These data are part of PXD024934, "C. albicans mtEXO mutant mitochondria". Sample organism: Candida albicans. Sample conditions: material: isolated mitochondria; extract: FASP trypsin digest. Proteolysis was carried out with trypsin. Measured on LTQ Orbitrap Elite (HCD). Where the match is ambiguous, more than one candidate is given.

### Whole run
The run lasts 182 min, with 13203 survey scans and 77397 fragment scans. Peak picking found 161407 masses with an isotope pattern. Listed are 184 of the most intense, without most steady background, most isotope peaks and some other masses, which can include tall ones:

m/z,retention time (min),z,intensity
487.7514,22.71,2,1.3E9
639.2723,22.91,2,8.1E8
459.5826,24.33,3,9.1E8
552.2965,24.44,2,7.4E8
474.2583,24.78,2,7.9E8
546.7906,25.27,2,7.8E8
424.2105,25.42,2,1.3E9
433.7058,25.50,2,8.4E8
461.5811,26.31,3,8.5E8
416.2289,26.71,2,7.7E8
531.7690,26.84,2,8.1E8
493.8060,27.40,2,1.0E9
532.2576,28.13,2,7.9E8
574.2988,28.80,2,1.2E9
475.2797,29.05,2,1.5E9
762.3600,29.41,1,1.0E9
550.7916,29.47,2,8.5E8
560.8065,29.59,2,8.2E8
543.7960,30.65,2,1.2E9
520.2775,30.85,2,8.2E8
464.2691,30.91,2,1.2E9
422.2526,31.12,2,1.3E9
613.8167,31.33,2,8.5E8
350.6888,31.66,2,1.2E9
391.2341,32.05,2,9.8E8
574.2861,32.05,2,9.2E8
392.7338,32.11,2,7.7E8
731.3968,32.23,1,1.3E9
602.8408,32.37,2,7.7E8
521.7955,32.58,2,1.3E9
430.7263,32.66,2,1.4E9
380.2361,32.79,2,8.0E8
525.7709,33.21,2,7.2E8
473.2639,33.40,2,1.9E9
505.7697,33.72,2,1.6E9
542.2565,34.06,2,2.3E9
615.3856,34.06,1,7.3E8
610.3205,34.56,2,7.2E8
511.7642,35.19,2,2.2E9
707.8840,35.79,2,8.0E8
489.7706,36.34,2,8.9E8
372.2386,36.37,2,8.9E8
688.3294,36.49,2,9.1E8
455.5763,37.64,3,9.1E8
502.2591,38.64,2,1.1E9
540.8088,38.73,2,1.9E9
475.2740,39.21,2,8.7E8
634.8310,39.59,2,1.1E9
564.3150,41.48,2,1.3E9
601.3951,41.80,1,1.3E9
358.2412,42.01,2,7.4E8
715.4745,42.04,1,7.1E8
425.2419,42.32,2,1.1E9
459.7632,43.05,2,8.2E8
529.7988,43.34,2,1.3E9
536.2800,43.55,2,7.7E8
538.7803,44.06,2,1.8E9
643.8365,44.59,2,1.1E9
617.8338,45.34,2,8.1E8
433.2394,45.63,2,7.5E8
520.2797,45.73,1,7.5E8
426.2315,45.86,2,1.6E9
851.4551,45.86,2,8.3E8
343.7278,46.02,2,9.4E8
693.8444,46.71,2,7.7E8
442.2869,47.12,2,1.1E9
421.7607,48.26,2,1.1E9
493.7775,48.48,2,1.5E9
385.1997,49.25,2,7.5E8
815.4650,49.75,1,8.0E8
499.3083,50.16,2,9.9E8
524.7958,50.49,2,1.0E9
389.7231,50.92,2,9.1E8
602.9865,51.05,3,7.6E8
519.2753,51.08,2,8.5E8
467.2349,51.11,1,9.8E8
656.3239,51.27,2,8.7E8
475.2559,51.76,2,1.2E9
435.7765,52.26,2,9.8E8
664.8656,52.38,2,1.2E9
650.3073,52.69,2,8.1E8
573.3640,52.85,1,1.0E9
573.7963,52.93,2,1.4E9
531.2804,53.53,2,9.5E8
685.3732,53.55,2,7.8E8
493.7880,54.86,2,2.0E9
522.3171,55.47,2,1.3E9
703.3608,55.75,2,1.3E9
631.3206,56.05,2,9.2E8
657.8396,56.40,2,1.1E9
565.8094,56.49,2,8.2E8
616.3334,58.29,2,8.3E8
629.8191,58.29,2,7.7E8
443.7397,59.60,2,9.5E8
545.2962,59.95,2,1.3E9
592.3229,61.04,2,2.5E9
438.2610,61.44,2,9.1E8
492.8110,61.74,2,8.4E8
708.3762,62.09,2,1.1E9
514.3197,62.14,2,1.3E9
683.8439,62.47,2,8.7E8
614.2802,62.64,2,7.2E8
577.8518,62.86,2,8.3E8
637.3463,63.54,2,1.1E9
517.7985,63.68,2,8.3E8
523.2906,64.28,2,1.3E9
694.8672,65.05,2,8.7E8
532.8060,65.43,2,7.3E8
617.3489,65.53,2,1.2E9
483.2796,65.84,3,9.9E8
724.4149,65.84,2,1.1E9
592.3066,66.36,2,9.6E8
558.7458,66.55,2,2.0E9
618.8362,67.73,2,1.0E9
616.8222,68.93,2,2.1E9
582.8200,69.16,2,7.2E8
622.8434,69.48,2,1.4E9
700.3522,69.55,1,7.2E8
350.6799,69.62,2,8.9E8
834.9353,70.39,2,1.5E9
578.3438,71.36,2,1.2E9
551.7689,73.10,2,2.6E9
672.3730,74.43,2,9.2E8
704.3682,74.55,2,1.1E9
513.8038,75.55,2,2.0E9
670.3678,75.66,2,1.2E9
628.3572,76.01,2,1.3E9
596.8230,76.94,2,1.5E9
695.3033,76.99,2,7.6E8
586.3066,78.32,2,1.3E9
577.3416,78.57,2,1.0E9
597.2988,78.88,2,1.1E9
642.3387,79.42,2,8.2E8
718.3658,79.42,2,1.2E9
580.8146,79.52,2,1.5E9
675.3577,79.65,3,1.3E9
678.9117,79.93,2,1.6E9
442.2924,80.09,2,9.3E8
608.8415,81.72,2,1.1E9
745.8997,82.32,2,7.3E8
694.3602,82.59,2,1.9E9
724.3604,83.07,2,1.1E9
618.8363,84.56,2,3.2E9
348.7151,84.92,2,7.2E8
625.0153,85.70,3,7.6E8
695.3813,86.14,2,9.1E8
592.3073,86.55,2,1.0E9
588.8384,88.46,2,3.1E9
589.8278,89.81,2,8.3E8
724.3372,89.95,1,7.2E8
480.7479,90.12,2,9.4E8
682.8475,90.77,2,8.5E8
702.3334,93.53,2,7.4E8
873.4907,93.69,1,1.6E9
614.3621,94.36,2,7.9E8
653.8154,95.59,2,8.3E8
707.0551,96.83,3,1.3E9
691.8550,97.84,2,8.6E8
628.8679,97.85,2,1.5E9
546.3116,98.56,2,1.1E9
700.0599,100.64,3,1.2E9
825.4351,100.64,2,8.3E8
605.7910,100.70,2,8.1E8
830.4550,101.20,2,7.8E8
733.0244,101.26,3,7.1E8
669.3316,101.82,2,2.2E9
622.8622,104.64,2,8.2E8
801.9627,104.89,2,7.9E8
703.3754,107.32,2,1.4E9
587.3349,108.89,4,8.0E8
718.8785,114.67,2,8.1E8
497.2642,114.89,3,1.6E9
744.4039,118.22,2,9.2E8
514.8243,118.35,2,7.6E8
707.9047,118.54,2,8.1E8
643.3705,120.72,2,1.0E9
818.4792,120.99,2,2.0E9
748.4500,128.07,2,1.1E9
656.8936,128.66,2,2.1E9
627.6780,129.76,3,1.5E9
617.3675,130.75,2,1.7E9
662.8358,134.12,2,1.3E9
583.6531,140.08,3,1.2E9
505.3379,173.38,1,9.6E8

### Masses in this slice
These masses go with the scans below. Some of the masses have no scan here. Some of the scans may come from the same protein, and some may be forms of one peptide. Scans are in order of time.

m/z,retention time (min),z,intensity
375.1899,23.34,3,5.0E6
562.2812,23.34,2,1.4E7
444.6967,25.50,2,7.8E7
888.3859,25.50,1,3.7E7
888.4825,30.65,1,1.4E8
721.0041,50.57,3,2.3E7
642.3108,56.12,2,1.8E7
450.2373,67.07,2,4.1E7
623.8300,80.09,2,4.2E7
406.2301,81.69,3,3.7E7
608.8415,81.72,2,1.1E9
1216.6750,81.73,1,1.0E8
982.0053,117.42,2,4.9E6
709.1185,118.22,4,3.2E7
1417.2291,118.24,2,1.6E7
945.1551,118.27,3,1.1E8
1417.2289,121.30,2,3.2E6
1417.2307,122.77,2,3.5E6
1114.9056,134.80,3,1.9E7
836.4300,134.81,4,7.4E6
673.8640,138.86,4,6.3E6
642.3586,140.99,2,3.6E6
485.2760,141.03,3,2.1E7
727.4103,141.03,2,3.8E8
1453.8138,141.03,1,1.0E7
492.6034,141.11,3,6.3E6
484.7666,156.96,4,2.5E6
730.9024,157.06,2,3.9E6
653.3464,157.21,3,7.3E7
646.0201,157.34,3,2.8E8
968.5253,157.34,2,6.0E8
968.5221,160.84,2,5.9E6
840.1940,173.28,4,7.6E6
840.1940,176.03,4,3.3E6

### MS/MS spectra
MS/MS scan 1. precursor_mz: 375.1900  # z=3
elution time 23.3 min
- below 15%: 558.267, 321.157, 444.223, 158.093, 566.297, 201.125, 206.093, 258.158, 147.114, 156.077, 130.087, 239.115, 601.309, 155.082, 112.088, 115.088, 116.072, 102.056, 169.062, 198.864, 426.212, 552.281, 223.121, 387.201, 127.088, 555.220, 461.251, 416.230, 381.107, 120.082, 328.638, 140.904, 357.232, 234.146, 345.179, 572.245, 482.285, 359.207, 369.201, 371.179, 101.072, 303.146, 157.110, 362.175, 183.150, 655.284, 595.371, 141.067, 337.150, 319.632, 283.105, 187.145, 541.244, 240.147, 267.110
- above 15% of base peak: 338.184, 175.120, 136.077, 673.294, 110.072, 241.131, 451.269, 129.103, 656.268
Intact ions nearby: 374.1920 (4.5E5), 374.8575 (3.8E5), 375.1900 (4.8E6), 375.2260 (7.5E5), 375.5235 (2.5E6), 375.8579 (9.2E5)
Candidates:
#1 TREGNDLYR (confidence 0.99)
Identified fragments: 338.184 is y(2), 175.120 is y(1), 136.077 is immonium Y, 673.294 is b(6), 241.131 is b(2)-NH3, 451.269 is y(3), 656.268 is b(6)-NH3, 558.267 is b(5), 321.157 is y(2)-NH3, 444.223 is b(4), 158.093 is y(1)-NH3, 566.297 is y(4), 258.158 is b(2), 112.088 is immonium R-NH3, 102.056 is immonium E, 426.212 is b(4)-H2O, 387.201 is b(3), 416.230 is a(4), 328.638 is b(6)-NH3^2, 359.207 is a(3), 157.110 is y(1)-H2O, 655.284 is b(6)-H2O, 337.150 is b(6)^2, 541.244 is b(5)-NH3, 240.147 is b(2)-H2O

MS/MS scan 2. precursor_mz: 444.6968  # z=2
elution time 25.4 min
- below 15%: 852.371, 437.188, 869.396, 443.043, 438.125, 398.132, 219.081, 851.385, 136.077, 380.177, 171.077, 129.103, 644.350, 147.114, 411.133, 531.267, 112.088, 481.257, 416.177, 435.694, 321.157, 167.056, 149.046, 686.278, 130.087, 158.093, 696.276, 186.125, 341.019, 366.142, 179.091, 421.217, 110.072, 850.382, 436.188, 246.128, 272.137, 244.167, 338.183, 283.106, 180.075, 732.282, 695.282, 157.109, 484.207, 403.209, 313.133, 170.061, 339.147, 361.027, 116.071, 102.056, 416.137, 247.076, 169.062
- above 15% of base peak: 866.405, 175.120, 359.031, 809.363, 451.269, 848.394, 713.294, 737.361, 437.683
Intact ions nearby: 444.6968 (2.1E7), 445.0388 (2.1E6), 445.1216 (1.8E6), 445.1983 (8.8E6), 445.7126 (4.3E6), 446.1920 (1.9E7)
Relative to scan 1, this peptide measures about 235.17 Da lighter. The peaks in common include that scan's y(1), y(2) and y(3). Moved by the same mass: that scan's b(6) to 438.125 (b(4) here).
Candidates:
#1 EGNDLYR with a sodium ion in place of a proton (+21.982 Da) (unlocalised) (confidence 0.90)
Identified fragments: 175.120 is y(1), 451.269 is y(3), 737.361 is y(6), 438.125 is b(4), 136.077 is immonium Y, 112.088 is immonium R-NH3, 435.694 is precursor-H2O^2, 321.157 is y(2)-NH3, 158.093 is y(1)-NH3, 436.188 is precursor-NH3^2, 338.183 is y(2), 157.109 is y(1)-H2O

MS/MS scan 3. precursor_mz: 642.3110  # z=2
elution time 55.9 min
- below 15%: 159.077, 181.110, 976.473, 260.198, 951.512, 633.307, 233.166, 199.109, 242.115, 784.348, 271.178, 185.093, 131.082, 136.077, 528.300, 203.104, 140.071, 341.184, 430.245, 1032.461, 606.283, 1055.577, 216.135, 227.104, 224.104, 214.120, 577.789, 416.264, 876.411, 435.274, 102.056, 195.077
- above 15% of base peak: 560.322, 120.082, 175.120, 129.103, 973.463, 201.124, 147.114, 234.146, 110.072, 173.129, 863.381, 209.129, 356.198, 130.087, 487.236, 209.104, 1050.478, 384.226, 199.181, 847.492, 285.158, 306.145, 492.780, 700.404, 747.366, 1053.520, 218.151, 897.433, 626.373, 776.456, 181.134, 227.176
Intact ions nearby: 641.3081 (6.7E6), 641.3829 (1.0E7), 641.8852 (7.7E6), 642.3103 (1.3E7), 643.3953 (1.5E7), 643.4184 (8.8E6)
Candidates:
#1 ETGVINLEGDSK, carrying a sodium ion in place of a proton (+21.982 Da) at an undetermined site (confidence 0.90)
Identified fragments: 129.103 is y(1)-H2O, 147.114 is y(1), 234.146 is y(2), 130.087 is y(1)-NH3, 1050.478 is b(10), 1053.520 is y(10), 897.433 is y(8), 633.307 is precursor-H2O^2, 784.348 is y(7), 203.104 is a(2), 1032.461 is b(10)-H2O, 216.135 is y(2)-H2O, 577.789 is y(11)^2, 102.056 is a(1)

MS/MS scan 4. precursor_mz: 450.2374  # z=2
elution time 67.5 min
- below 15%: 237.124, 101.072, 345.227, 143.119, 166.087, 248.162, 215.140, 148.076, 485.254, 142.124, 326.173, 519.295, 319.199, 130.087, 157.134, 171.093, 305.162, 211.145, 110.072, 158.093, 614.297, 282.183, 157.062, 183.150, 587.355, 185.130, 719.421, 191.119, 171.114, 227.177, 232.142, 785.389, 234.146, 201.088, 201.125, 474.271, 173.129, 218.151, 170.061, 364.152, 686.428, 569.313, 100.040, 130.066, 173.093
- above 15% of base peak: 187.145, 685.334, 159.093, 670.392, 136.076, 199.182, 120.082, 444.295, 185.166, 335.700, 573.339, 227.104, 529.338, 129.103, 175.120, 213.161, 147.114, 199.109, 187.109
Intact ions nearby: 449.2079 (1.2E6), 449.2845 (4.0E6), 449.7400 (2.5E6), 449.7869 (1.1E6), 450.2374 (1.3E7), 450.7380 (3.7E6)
Candidates:
#1 TIAEYFR (confidence 0.45)
#2 TLAEYFR (confidence 0.45)
Identified fragments for the first candidate: 187.145 is a(2), 685.334 is y(5), 136.076 is immonium Y, 120.082 is immonium F, 175.120 is y(1), 215.140 is b(2), 485.254 is y(3), 305.162 is y(2)-NH3, 158.093 is y(1)-NH3, 614.297 is y(4), 364.152 is AEY internal

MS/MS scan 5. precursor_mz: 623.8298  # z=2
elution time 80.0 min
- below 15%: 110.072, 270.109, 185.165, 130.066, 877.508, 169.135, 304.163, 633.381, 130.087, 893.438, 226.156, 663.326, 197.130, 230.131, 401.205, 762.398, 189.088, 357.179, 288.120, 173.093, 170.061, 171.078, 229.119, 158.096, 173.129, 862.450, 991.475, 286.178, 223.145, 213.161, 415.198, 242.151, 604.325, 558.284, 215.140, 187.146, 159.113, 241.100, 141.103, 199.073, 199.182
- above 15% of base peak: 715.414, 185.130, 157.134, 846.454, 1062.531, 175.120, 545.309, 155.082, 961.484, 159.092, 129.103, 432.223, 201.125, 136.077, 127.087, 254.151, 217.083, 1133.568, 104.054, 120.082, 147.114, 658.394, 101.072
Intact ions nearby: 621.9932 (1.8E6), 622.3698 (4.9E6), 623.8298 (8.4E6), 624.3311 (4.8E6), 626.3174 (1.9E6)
Candidates:
#1 LATDMGLLQER (confidence 0.99)
Identified fragments: 715.414 is y(6), 185.130 is b(2), 157.134 is a(2), 846.454 is y(7), 1062.531 is y(9), 175.120 is y(1), 545.309 is y(4), 155.082 is AT-H2O internal, 961.484 is y(8), 432.223 is y(3), 217.083 is TD internal, 1133.568 is y(10), 104.054 is immonium M, 658.394 is y(5), 101.072 is immonium Q, 270.109 is ATD-H2O internal, 304.163 is y(2), 401.205 is b(4), 189.088 is TD-CO internal, 288.120 is ATD internal, 173.093 is AT internal, 158.096 is y(1)-NH3, 286.178 is b(3), 415.198 is y(3)-NH3, 242.151 is LQ internal, 558.284 is y(10)-H2O^2, 199.073 is TD-H2O internal

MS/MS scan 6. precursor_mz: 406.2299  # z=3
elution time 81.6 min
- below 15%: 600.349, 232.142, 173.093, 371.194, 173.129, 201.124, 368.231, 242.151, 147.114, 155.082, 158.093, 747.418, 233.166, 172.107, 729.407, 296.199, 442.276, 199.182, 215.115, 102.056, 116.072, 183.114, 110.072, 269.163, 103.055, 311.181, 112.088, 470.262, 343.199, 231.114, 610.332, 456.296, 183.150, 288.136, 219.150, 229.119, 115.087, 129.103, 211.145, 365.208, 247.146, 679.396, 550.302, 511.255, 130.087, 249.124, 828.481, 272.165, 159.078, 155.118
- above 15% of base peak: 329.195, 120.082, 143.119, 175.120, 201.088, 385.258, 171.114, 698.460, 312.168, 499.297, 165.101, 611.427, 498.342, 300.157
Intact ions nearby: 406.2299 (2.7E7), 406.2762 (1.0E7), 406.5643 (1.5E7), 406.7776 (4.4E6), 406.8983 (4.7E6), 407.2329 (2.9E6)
Candidates:
#1 AVAEVFTGIPGR (confidence 0.99)
Identified fragments: 329.195 is y(3), 120.082 is immonium F, 143.119 is a(2), 175.120 is y(1), 201.088 is AE internal, 171.114 is b(2), 312.168 is y(3)-NH3, 499.297 is y(5), 165.101 is y(3)^2, 300.157 is VAE internal, 600.349 is y(6), 232.142 is y(2), 173.093 is AE-CO internal, 371.194 is b(4), 201.124 is EV-CO internal, 242.151 is b(3), 155.082 is PG internal, 158.093 is y(1)-NH3, 747.418 is y(7), 729.407 is y(7)-H2O, 442.276 is y(4), 215.115 is y(2)-NH3, 102.056 is immonium E, 112.088 is immonium R-NH3, 470.262 is b(5), 343.199 is a(4), 231.114 is FT-H2O internal, 183.150 is IP-CO internal, 219.150 is VF-CO internal, 229.119 is EV internal, 211.145 is IP internal, 365.208 is y(7)-H2O^2, 247.146 is VF internal, 249.124 is FT internal, 828.481 is y(8)-H2O, 159.078 is TG internal

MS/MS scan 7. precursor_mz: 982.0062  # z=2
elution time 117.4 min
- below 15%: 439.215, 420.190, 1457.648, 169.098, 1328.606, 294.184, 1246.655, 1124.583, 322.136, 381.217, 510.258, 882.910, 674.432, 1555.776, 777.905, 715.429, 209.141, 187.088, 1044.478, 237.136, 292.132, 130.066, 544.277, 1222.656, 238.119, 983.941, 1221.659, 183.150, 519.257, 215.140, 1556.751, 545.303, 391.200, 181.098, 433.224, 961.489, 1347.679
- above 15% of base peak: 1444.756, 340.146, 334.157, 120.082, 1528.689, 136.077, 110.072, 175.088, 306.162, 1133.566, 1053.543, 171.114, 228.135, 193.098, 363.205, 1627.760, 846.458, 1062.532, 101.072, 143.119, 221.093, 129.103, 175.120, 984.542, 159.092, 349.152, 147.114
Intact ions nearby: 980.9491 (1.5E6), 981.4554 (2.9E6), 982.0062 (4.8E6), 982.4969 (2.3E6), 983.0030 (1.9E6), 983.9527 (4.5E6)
Against scan 5, the neutral mass is about 716.35 Da heavier. Recurring here: scan 5's y(1), y(4), y(7), y(8), y(9) and y(10).
Candidates:
#1 AVGYQPTLATDMGLLQER (confidence 0.99)
Identified fragments: 1444.756 is y(13), 136.077 is immonium Y, 1133.566 is y(10), 171.114 is b(2), 228.135 is b(3), 363.205 is a(4), 846.458 is y(7), 1062.532 is y(9), 101.072 is immonium Q, 143.119 is a(2), 175.120 is y(1), 349.152 is GYQ internal, 1246.655 is y(11), 1555.776 is y(14)-NH3, 777.905 is y(14)-H2O^2, 519.257 is b(5), 545.303 is y(4), 391.200 is b(4), 961.489 is y(8)

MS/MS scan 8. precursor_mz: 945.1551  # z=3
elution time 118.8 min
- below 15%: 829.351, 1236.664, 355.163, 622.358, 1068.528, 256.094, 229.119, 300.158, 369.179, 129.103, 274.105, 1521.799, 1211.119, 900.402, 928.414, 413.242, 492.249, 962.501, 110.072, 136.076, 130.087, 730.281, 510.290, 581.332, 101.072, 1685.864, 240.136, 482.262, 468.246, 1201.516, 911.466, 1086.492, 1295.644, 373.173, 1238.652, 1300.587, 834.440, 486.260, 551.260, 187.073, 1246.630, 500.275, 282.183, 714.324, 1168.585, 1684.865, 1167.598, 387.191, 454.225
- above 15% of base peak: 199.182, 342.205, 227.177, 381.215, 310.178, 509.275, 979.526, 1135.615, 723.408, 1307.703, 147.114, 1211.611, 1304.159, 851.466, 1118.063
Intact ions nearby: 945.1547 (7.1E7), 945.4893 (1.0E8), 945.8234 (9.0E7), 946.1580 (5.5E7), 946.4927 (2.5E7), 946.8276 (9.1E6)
Candidates:
#1 LLDASVVGQEHYDVATGVQQTLQAYK (confidence 0.99)
Identified fragments: 199.182 is a(2), 342.205 is b(3), 227.177 is b(2), 381.215 is y(3), 310.178 is y(2), 509.275 is y(4), 979.526 is y(8), 1135.615 is y(10), 723.408 is y(6), 1307.703 is y(12), 147.114 is y(1), 1211.611 is y(22)^2 13C, 851.466 is y(7), 1118.063 is y(20)^2, 1236.664 is y(11), 622.358 is y(5), 1068.528 is y(19)^2, 256.094 is DAS-H2O internal, 229.119 is LD internal, 300.158 is LDA internal, 129.103 is y(1)-H2O, 274.105 is DAS internal, 1521.799 is y(14), 1211.119 is y(22)^2, 413.242 is b(4), 492.249 is y(4)-NH3, 962.501 is y(8)-NH3, 110.072 is immonium H, 136.076 is immonium Y, 130.087 is y(1)-NH3, 581.332 is b(6)-H2O, 101.072 is immonium Q, 1685.864 is y(15) 13C, 482.262 is b(5)-H2O, 911.466 is y(16)^2, 1295.644 is b(12)-NH3, 373.173 is DASV internal, 834.440 is y(7)-NH3, 187.073 is DA internal, 1246.630 is y(23)^2, 500.275 is b(5), 1684.865 is y(15), 1167.598 is y(21)^2, 387.191 is LDAS internal

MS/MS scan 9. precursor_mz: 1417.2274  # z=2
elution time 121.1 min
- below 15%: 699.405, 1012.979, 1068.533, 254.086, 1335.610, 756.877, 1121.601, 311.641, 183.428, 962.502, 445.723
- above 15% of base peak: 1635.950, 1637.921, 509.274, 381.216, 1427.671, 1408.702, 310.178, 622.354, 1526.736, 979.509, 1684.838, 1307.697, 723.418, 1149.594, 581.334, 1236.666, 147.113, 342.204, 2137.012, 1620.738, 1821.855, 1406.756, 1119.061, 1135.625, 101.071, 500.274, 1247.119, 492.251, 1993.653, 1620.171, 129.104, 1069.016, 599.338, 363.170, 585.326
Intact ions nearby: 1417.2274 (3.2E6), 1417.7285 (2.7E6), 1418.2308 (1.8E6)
Same neutral mass as scan 8, in a different charge state, but 2 min later. Shared peaks include that scan's y(5), y(6), y(8), y(10), y(11), y(12), y(15) and y(19)^2.
Candidates:
#1 LLDASVVGQEHYDVATGVQQTLQAYK (confidence 0.99)
Identified fragments: 509.274 is y(4), 381.216 is y(3), 1427.671 is b(13), 1408.702 is precursor-NH3^2, 310.178 is y(2), 622.354 is y(5), 1526.736 is b(14), 979.509 is y(8), 1684.838 is y(15), 1307.697 is y(12), 723.418 is y(6), 1149.594 is b(11), 581.334 is b(6)-H2O, 1236.666 is y(11), 147.113 is y(1), 342.204 is b(3), 1406.756 is y(13), 1135.625 is y(10), 101.071 is immonium Q, 500.274 is b(5), 492.251 is y(4)-NH3, 129.104 is y(1)-H2O, 599.338 is b(6), 363.170 is QAY internal, 1068.533 is y(19)^2, 1121.601 is a(11), 962.502 is y(8)-NH3

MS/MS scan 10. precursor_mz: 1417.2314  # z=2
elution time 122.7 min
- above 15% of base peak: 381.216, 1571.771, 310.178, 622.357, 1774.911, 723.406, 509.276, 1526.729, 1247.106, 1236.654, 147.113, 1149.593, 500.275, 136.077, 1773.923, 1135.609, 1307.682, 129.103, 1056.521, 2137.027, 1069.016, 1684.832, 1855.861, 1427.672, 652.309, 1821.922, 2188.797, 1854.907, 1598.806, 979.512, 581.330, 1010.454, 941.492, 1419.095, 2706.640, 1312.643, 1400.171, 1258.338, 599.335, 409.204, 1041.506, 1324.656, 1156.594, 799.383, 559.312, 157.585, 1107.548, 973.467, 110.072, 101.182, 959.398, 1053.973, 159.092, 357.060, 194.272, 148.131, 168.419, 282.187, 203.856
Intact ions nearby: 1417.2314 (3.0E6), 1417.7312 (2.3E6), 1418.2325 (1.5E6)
Same neutral mass as scan 8, at another charge, but 4 min later. The peaks in common include that scan's y(4), y(5), y(6), y(8), y(10), y(11), y(12) and y(15).
Candidates:
#1 LLDASVVGQEHYDVATGVQQTLQAYK (confidence 0.99)
Identified fragments: 381.216 is y(3), 310.178 is y(2), 622.357 is y(5), 723.406 is y(6), 509.276 is y(4), 1526.729 is b(14), 1236.654 is y(11), 147.113 is y(1), 1149.593 is b(11), 500.275 is b(5), 136.077 is immonium Y, 1135.609 is y(10), 1307.682 is y(12), 129.103 is y(1)-H2O, 1684.832 is y(15), 1427.672 is b(13), 1821.922 is y(16), 1854.907 is b(18), 979.512 is y(8), 581.330 is b(6)-H2O, 1312.643 is b(12), 599.335 is b(6), 799.383 is b(15)^2, 110.072 is immonium H

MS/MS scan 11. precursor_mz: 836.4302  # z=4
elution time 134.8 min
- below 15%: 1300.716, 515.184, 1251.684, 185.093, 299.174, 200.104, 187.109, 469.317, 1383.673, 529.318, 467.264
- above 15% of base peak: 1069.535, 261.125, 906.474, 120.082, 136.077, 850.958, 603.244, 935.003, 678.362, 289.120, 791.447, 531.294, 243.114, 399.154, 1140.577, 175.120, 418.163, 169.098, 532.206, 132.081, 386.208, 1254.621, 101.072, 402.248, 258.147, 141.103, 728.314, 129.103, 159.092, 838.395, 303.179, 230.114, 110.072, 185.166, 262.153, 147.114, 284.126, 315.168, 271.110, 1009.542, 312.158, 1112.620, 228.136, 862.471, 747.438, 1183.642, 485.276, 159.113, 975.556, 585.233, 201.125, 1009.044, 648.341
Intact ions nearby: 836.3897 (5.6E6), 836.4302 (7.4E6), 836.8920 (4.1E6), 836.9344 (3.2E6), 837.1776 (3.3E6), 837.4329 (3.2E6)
Candidates:
#1 SVQAVYVPADDLTDPAPATTFAHLDATTVLSR (confidence 0.90)
Identified fragments: 120.082 is immonium F, 136.077 is immonium Y, 850.958 is y(16)^2, 935.003 is y(18)^2, 399.154 is PADD internal, 175.120 is y(1), 169.098 is b(2)-H2O, 386.208 is b(4), 101.072 is immonium Q, 110.072 is immonium H, 262.153 is y(2), 284.126 is PAD internal, 315.168 is b(3), 1112.620 is y(10), 862.471 is y(8), 747.438 is y(7), 1183.642 is y(11), 485.276 is b(5), 159.113 is a(2), 975.556 is y(9), 648.341 is b(6), 299.174 is VQA internal, 187.109 is b(2), 467.264 is b(5)-H2O

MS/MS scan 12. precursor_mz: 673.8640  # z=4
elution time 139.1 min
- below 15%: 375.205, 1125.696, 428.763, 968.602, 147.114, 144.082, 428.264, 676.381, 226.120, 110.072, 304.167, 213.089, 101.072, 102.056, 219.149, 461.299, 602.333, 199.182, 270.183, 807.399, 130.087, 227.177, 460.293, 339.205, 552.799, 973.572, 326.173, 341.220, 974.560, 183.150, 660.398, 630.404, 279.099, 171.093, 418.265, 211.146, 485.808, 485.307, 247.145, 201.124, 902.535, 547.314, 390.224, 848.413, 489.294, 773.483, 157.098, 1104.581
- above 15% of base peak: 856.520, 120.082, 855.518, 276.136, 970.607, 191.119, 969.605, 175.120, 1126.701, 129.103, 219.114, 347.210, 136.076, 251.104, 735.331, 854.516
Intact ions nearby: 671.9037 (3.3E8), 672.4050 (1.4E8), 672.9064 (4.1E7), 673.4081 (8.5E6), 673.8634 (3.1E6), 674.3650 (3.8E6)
Candidates:
#1 KPIHAEPPSFVEQSTAAEILETGIK (confidence 0.90)
Identified fragments: 120.082 is immonium F, 129.103 is y(1)-H2O, 147.114 is y(1), 676.381 is b(6), 110.072 is immonium H, 101.072 is immonium Q, 102.056 is immonium E, 602.333 is b(11)^2, 130.087 is y(1)-NH3, 552.799 is b(10)^2, 973.572 is y(9), 660.398 is y(6), 418.265 is y(4), 201.124 is y(4)-NH3^2, 902.535 is y(8), 547.314 is y(5), 773.483 is y(7), 1104.581 is b(10)

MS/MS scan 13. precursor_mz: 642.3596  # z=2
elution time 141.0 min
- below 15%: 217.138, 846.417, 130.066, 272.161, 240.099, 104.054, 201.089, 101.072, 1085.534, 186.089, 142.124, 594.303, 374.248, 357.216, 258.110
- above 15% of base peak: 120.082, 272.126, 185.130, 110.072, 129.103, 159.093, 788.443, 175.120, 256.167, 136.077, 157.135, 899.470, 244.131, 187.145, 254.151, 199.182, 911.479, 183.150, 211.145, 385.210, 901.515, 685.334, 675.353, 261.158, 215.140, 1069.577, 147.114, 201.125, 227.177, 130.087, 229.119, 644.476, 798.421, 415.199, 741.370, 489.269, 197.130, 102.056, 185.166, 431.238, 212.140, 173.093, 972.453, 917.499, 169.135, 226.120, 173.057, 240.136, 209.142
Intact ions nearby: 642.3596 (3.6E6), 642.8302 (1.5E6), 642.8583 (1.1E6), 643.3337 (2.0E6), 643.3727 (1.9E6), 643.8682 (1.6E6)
Candidates:
#1 LTGLTIAEYFR (confidence 0.99)
Identified fragments: 120.082 is immonium F, 175.120 is y(1), 136.077 is immonium Y, 899.470 is y(7), 187.145 is a(2), 254.151 is b(3)-H2O, 685.334 is y(5), 215.140 is b(2), 1069.577 is y(9), 798.421 is y(6), 197.130 is b(2)-H2O, 102.056 is immonium E, 272.161 is b(3)

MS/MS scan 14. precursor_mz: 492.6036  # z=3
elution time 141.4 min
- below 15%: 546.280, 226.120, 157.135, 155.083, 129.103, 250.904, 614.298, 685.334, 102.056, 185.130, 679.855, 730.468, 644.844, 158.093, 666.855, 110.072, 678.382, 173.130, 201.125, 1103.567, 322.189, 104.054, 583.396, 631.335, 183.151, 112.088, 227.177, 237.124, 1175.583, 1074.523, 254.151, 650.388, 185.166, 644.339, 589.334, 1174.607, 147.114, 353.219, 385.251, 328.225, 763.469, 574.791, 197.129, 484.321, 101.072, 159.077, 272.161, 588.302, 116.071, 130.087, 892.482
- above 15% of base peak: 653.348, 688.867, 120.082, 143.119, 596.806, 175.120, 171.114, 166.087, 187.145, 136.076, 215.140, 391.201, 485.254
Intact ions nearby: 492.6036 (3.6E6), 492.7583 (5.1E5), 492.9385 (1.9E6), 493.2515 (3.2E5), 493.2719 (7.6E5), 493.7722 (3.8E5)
Candidates: no peptide assigned

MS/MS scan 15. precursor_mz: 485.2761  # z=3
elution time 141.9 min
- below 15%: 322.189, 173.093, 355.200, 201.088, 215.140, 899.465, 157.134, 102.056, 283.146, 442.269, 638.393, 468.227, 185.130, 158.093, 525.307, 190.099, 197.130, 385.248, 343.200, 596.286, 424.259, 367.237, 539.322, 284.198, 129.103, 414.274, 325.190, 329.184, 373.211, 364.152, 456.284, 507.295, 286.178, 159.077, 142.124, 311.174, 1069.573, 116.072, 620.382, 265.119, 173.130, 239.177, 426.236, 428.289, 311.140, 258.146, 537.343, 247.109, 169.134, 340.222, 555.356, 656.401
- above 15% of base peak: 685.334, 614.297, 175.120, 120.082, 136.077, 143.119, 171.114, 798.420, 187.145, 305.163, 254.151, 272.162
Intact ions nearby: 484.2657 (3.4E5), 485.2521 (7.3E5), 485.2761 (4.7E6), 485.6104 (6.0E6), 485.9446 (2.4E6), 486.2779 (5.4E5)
Compared with scan 13, this peptide measures about 170.10 Da heavier. The peaks in common include scan 13's y(1), y(5), y(6), y(7) and y(9). Shifted by that mass: that scan's b(2) to 385.248 (b(4) here), b(3) to 442.269 (b(5) here).
Candidates:
#1 VALTGLTIAEYFR (confidence 0.99)
Identified fragments: 685.334 is y(5), 614.297 is y(4), 175.120 is y(1), 120.082 is immonium F, 136.077 is immonium Y, 143.119 is a(2), 171.114 is b(2), 798.420 is y(6), 187.145 is LT-CO internal, 305.163 is y(2)-NH3, 254.151 is LTG-H2O internal, 272.162 is LTG internal, 322.189 is y(2), 173.093 is AE-CO internal, 201.088 is AE internal, 215.140 is LT internal, 899.465 is y(7), 157.134 is AL-CO internal, 102.056 is immonium E, 283.146 is YF-CO internal, 442.269 is b(5), 638.393 is b(7)-H2O, 468.227 is y(3)-NH3, 185.130 is AL internal, 158.093 is y(1)-NH3, 197.130 is LT-H2O internal, 385.248 is b(4), 343.200 is ALTG internal, 596.286 is y(4)-H2O, 424.259 is b(5)-H2O, 367.237 is b(4)-H2O, 284.198 is b(3), 414.274 is a(5), 373.211 is TGLT internal, 364.152 is AEY internal, 286.178 is ALT internal, 159.077 is TG internal, 1069.573 is y(9), 311.140 is YF internal, 537.343 is b(6)-H2O, 555.356 is b(6), 656.401 is b(7)

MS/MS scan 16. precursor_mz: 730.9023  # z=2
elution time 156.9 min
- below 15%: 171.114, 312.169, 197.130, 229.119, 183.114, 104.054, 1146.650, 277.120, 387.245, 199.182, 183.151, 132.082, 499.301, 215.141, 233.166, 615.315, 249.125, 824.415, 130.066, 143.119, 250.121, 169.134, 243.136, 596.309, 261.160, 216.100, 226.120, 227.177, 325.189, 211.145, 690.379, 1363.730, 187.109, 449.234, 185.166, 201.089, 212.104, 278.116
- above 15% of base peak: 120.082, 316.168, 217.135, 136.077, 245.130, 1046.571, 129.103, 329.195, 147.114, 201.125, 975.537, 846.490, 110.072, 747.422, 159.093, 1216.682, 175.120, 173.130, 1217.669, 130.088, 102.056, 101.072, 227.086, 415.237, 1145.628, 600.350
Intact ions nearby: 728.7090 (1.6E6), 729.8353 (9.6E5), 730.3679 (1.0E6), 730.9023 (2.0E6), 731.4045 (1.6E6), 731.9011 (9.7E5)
Against scan 6, the neutral mass is about 244.12 Da heavier. Recurring here: scan 6's y(1), y(3), y(5), y(6) and y(7). Moved by the same mass: that scan's b(2) to 415.237 (b(4) here), b(4) to 615.315 (b(6) here).
Candidates:
#1 PFAVAEVFTGIPGR (confidence 0.99)
Identified fragments: 120.082 is immonium F, 316.168 is b(3), 217.135 is a(2), 245.130 is b(2), 1046.571 is y(10), 329.195 is y(3), 201.125 is EV-CO internal, 975.537 is y(9), 846.490 is y(8), 747.422 is y(7), 1216.682 is y(12), 175.120 is y(1), 102.056 is immonium E, 415.237 is b(4), 600.350 is y(6), 171.114 is AV internal, 312.169 is y(3)-NH3, 229.119 is EV internal, 387.245 is a(4), 183.151 is IP-CO internal, 499.301 is y(5), 615.315 is b(6), 249.125 is FT internal, 143.119 is AV-CO internal, 325.189 is GIPG internal, 211.145 is IP internal, 201.089 is AE internal

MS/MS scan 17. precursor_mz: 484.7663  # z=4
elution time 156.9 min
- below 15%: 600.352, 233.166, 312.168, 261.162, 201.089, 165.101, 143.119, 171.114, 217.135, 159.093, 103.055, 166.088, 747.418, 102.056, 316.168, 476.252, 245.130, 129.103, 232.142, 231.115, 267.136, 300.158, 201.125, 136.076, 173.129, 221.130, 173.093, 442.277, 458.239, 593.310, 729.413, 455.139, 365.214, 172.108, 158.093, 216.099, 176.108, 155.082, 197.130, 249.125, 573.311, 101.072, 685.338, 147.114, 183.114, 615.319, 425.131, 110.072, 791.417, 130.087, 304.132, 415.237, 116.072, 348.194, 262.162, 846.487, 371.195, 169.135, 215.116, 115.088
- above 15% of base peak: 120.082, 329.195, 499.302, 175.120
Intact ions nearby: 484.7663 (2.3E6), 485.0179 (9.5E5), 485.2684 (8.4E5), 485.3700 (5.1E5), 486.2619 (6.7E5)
Against scan 16, the neutral mass is about 475.25 Da heavier. The peaks in common include that scan's y(1), y(3), y(5), y(6), y(7) and y(8). Moved by the same mass: scan 16's b(3) to 791.417 (b(7) here).
Candidates:
#1 FLSQPFAVAEVFTGIPGR (confidence 0.99)
Identified fragments: 120.082 is immonium F, 329.195 is y(3), 499.302 is y(5), 175.120 is y(1), 600.352 is y(6), 233.166 is a(2), 312.168 is y(3)-NH3, 261.162 is b(2), 201.089 is AE internal, 165.101 is y(3)^2, 143.119 is AV-CO internal, 171.114 is AV internal, 217.135 is PF-CO internal, 747.418 is y(7), 102.056 is immonium E, 316.168 is PFA internal, 476.252 is b(4), 245.130 is PF internal, 232.142 is y(2), 231.115 is FT-H2O internal, 300.158 is VAE internal, 201.125 is LS internal, 173.129 is LS-CO internal, 221.130 is FT-CO internal, 173.093 is AE-CO internal, 442.277 is y(4), 458.239 is b(4)-H2O, 729.413 is y(7)-H2O, 158.093 is y(1)-NH3, 216.099 is SQ internal, 155.082 is PG internal, 249.125 is FT internal, 573.311 is b(5), 101.072 is immonium Q, 183.114 is LS-H2O internal, 615.319 is PFAVAE internal, 791.417 is b(7), 415.237 is y(8)-NH3^2, 348.194 is b(3), 846.487 is y(8), 371.195 is AVAE internal, 215.116 is y(2)-NH3

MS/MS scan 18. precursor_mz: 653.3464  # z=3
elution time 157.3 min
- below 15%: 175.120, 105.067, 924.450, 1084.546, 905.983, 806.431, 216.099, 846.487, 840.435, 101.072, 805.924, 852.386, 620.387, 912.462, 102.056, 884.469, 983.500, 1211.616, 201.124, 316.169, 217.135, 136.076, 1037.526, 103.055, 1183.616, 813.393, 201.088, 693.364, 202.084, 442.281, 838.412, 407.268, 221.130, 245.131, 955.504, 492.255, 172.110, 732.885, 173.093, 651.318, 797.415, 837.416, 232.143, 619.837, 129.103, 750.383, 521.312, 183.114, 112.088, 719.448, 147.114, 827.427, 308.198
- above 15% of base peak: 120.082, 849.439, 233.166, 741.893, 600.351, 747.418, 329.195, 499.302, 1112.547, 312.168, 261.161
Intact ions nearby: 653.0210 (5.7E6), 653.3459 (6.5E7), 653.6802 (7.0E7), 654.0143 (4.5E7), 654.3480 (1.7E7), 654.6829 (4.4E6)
Candidates: no reliable match

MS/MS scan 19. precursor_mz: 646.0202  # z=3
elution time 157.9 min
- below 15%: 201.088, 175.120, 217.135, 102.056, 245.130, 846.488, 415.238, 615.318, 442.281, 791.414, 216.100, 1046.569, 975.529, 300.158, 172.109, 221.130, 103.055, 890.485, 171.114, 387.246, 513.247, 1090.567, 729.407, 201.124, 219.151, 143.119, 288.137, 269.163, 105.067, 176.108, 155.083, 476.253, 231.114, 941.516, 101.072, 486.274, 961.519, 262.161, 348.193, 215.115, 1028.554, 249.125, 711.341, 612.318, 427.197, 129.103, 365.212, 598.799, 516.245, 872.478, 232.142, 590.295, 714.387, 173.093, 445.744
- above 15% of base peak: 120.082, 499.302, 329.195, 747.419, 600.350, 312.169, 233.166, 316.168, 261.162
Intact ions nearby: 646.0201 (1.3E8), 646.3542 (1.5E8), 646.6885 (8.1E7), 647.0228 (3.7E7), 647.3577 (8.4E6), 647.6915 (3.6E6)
The same neutral mass as scan 17, at another charge. Recurring here: scan 17's y(1), y(2), y(3), y(4), y(5), y(6), y(7) and y(8).
Candidates:
#1 FLSQPFAVAEVFTGIPGR (confidence 0.99)
Identified fragments: 120.082 is immonium F, 499.302 is y(5), 329.195 is y(3), 747.419 is y(7), 600.350 is y(6), 312.169 is y(3)-NH3, 233.166 is a(2), 316.168 is PFA internal, 261.162 is b(2), 201.088 is AE internal, 175.120 is y(1), 217.135 is PF-CO internal, 102.056 is immonium E, 245.130 is PF internal, 846.488 is y(8), 415.238 is y(8)-NH3^2, 615.318 is PFAVAE internal, 442.281 is y(4), 791.414 is b(7), 216.100 is SQ internal, 1046.569 is y(10), 975.529 is y(9), 300.158 is VAE internal, 221.130 is FT-CO internal, 890.485 is b(8), 171.114 is AV internal, 1090.567 is b(10), 729.407 is y(7)-H2O, 201.124 is LS internal, 143.119 is AV-CO internal, 155.083 is PG internal, 476.253 is b(4), 231.114 is FT-H2O internal, 101.072 is immonium Q, 486.274 is PFAVA internal, 961.519 is b(9), 348.193 is b(3), 215.115 is y(2)-NH3, 1028.554 is y(10)-H2O, 249.125 is FT internal, 365.212 is y(7)-H2O^2, 872.478 is b(8)-H2O, 232.142 is y(2), 173.093 is AE-CO internal

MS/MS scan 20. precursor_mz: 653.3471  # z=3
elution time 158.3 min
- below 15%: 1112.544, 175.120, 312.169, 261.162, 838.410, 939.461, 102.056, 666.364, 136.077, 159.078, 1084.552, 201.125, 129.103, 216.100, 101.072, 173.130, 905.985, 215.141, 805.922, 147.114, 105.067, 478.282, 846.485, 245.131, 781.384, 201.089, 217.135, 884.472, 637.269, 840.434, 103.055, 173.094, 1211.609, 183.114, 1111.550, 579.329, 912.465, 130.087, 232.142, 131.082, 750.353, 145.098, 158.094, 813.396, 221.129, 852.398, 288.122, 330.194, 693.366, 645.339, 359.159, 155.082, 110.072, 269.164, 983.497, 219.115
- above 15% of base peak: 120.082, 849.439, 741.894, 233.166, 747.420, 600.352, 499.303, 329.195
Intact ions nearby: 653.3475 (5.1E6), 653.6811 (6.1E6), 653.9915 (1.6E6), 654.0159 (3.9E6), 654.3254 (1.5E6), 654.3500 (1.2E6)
Candidates: no peptide assigned

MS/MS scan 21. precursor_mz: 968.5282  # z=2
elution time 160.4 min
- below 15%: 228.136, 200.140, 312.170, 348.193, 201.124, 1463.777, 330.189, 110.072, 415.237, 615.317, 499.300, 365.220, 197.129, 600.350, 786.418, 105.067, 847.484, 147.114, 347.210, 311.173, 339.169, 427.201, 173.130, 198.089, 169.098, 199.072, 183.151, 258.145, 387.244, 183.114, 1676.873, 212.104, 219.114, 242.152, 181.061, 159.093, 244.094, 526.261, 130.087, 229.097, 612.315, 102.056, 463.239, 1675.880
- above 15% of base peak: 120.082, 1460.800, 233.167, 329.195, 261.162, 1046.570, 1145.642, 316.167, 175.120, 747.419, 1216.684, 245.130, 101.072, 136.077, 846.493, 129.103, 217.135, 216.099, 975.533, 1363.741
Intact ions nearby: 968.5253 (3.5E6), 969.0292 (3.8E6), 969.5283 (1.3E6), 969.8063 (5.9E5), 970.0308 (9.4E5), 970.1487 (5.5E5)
Same neutral mass as scan 19, at another charge, but 2 min later. The peaks in common include that scan's y(1), y(3), y(5), y(6), y(7), y(8), y(9) and y(10).
Candidates:
#1 FLSQPFAVAEVFTGIPGR (confidence 0.99)
Identified fragments: 120.082 is immonium F, 1460.800 is y(14), 233.167 is a(2), 329.195 is y(3), 261.162 is b(2), 1046.570 is y(10), 1145.642 is y(11), 316.167 is PFA internal, 175.120 is y(1), 747.419 is y(7), 1216.684 is y(12), 245.130 is PF internal, 101.072 is immonium Q, 846.493 is y(8), 217.135 is PF-CO internal, 216.099 is SQ internal, 975.533 is y(9), 1363.741 is y(13), 312.170 is y(3)-NH3, 348.193 is b(3), 201.124 is LS internal, 415.237 is PFAV internal, 615.317 is PFAVAE internal, 499.300 is y(5), 600.350 is y(6), 786.418 is y(15)-NH3^2, 173.130 is LS-CO internal, 198.089 is SQ-H2O internal, 183.114 is LS-H2O internal, 1676.873 is y(16) 13C, 219.114 is FA internal, 242.152 is AVA internal, 102.056 is immonium E, 1675.880 is y(16)

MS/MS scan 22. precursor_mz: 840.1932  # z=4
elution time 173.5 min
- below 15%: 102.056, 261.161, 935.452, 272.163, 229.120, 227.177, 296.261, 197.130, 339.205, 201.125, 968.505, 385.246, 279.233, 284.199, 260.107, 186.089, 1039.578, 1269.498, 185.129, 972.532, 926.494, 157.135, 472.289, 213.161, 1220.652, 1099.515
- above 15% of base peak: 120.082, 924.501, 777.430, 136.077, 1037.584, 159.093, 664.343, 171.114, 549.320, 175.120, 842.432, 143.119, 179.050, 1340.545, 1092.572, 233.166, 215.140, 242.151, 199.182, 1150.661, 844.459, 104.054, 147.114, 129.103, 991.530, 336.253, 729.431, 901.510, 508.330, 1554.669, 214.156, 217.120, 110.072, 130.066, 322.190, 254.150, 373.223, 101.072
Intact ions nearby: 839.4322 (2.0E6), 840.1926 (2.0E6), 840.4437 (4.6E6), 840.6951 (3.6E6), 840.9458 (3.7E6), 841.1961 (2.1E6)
Relative to scan 15, the neutral mass is about 1903.94 Da heavier. The peaks in common include that scan's b(2), b(3), b(4), y(1) and y(2).
Candidates:
#1 VALTGLTIAEYFRDEEGQDVLLFIDNIFR (confidence 0.90)
Identified fragments: 120.082 is immonium F, 924.501 is y(7), 777.430 is y(6), 136.077 is immonium Y, 1037.584 is y(8), 664.343 is y(5), 171.114 is b(2), 549.320 is y(4), 175.120 is y(1), 143.119 is a(2), 233.166 is LF-CO internal, 215.140 is LT internal, 199.182 is LL-CO internal, 1150.661 is y(9), 322.190 is y(2), 254.150 is LTG-H2O internal, 101.072 is immonium Q, 102.056 is immonium E, 261.161 is LF internal, 272.163 is LTG internal, 229.120 is ID internal, 227.177 is LL internal, 197.130 is LT-H2O internal, 201.125 is ID-CO internal, 385.246 is b(4), 284.199 is b(3), 186.089 is GQ internal, 185.129 is AL internal, 157.135 is AL-CO internal, 213.161 is VL internal

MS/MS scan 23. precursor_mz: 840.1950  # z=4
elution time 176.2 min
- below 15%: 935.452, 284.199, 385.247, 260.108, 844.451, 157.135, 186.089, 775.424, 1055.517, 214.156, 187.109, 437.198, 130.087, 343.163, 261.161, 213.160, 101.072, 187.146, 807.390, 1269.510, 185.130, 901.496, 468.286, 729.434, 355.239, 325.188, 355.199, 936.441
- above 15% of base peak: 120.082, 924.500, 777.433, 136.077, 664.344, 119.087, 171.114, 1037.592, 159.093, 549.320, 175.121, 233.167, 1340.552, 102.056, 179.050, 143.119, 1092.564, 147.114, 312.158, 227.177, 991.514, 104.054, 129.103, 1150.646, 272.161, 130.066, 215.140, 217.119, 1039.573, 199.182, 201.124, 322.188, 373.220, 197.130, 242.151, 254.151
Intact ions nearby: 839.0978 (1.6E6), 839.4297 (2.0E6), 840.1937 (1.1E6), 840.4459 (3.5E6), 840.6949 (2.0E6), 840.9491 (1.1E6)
The same precursor as scan 22, but 3 min later. The peaks in common include that scan's b(4), y(1), y(2), y(4), y(5), y(6), y(7) and y(8).
Candidates:
#1 VALTGLTIAEYFRDEEGQDVLLFIDNIFR (confidence 0.90)
Identified fragments: 120.082 is immonium F, 924.500 is y(7), 777.433 is y(6), 136.077 is immonium Y, 664.344 is y(5), 171.114 is b(2), 1037.592 is y(8), 549.320 is y(4), 175.121 is y(1), 233.167 is LF-CO internal, 102.056 is immonium E, 143.119 is a(2), 227.177 is LL internal, 272.161 is LTG internal, 215.140 is LT internal, 199.182 is LL-CO internal, 322.188 is y(2), 197.130 is LT-H2O internal, 254.151 is LTG-H2O internal, 284.199 is b(3), 385.247 is b(4), 157.135 is AL-CO internal, 186.089 is GQ internal, 775.424 is y(13)^2, 343.163 is QDV internal, 261.161 is LF internal, 213.160 is VL internal, 101.072 is immonium Q, 187.146 is LT-CO internal, 185.130 is AL internal

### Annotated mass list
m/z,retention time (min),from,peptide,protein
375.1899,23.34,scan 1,TREGNDLYR,ATP2
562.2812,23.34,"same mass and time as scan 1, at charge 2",TREGNDLYR,ATP2
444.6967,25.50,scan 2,EGNDLYR with a sodium ion in place of a proton (+21.982 Da); the site is not settled,ATP2
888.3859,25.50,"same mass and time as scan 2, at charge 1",EGNDLYR + a sodium ion in place of a proton (+21.982 Da) (site open),ATP2
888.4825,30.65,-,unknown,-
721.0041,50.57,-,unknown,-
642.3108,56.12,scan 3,"ETGVINLEGDSK and a sodium ion in place of a proton (+21.982 Da), position not fixed by the fragments",ATP2
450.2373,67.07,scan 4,TIAEYFR (I or L uncertain),ATP2
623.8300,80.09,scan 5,LATDMGLLQER,ATP2
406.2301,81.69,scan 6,AVAEVFTGIPGR,ATP2
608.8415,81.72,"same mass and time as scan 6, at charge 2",AVAEVFTGIPGR,ATP2
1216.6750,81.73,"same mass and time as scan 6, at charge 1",AVAEVFTGIPGR,ATP2
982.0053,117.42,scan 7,AVGYQPTLATDMGLLQER,ATP2
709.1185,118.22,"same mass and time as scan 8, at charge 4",LLDASVVGQEHYDVATGVQQTLQAYK,ATP2
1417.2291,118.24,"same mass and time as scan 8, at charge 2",LLDASVVGQEHYDVATGVQQTLQAYK,ATP2
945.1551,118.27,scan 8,LLDASVVGQEHYDVATGVQQTLQAYK,ATP2
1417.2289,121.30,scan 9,LLDASVVGQEHYDVATGVQQTLQAYK,ATP2
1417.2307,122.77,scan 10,LLDASVVGQEHYDVATGVQQTLQAYK,ATP2
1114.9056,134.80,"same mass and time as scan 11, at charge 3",SVQAVYVPADDLTDPAPATTFAHLDATTVLSR,ATP2
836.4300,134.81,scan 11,SVQAVYVPADDLTDPAPATTFAHLDATTVLSR,ATP2
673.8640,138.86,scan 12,KPIHAEPPSFVEQSTAAEILETGIK,ATP2
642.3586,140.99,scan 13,LTGLTIAEYFR,ATP2
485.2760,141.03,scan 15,VALTGLTIAEYFR,ATP2
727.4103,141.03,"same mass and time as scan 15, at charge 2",VALTGLTIAEYFR,ATP2
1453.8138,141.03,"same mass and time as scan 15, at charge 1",VALTGLTIAEYFR,ATP2
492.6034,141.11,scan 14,unknown,-
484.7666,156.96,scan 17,FLSQPFAVAEVFTGIPGR,ATP2
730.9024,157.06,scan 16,PFAVAEVFTGIPGR,ATP2
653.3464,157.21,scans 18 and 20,unknown,-
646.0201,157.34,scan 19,FLSQPFAVAEVFTGIPGR,ATP2
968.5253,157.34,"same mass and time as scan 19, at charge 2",FLSQPFAVAEVFTGIPGR,ATP2
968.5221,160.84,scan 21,FLSQPFAVAEVFTGIPGR,ATP2
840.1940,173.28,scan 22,VALTGLTIAEYFRDEEGQDVLLFIDNIFR,ATP2
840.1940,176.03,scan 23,VALTGLTIAEYFRDEEGQDVLLFIDNIFR,ATP2

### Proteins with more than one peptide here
- Scans 1, 2, 3, 4, 5, 6, 7, 8, 9, 10, 11, 12, 13, 15, 16, 17, 19, 21, 22 and 23: 15 peptides of ATP synthase subunit beta (ATP2, A0A1D8PKZ9). These scans cover residues 141-165, 217-225, 229-240, 258-286, 304-321, 332-363, 383-408 and 439-456 of its 504 residues.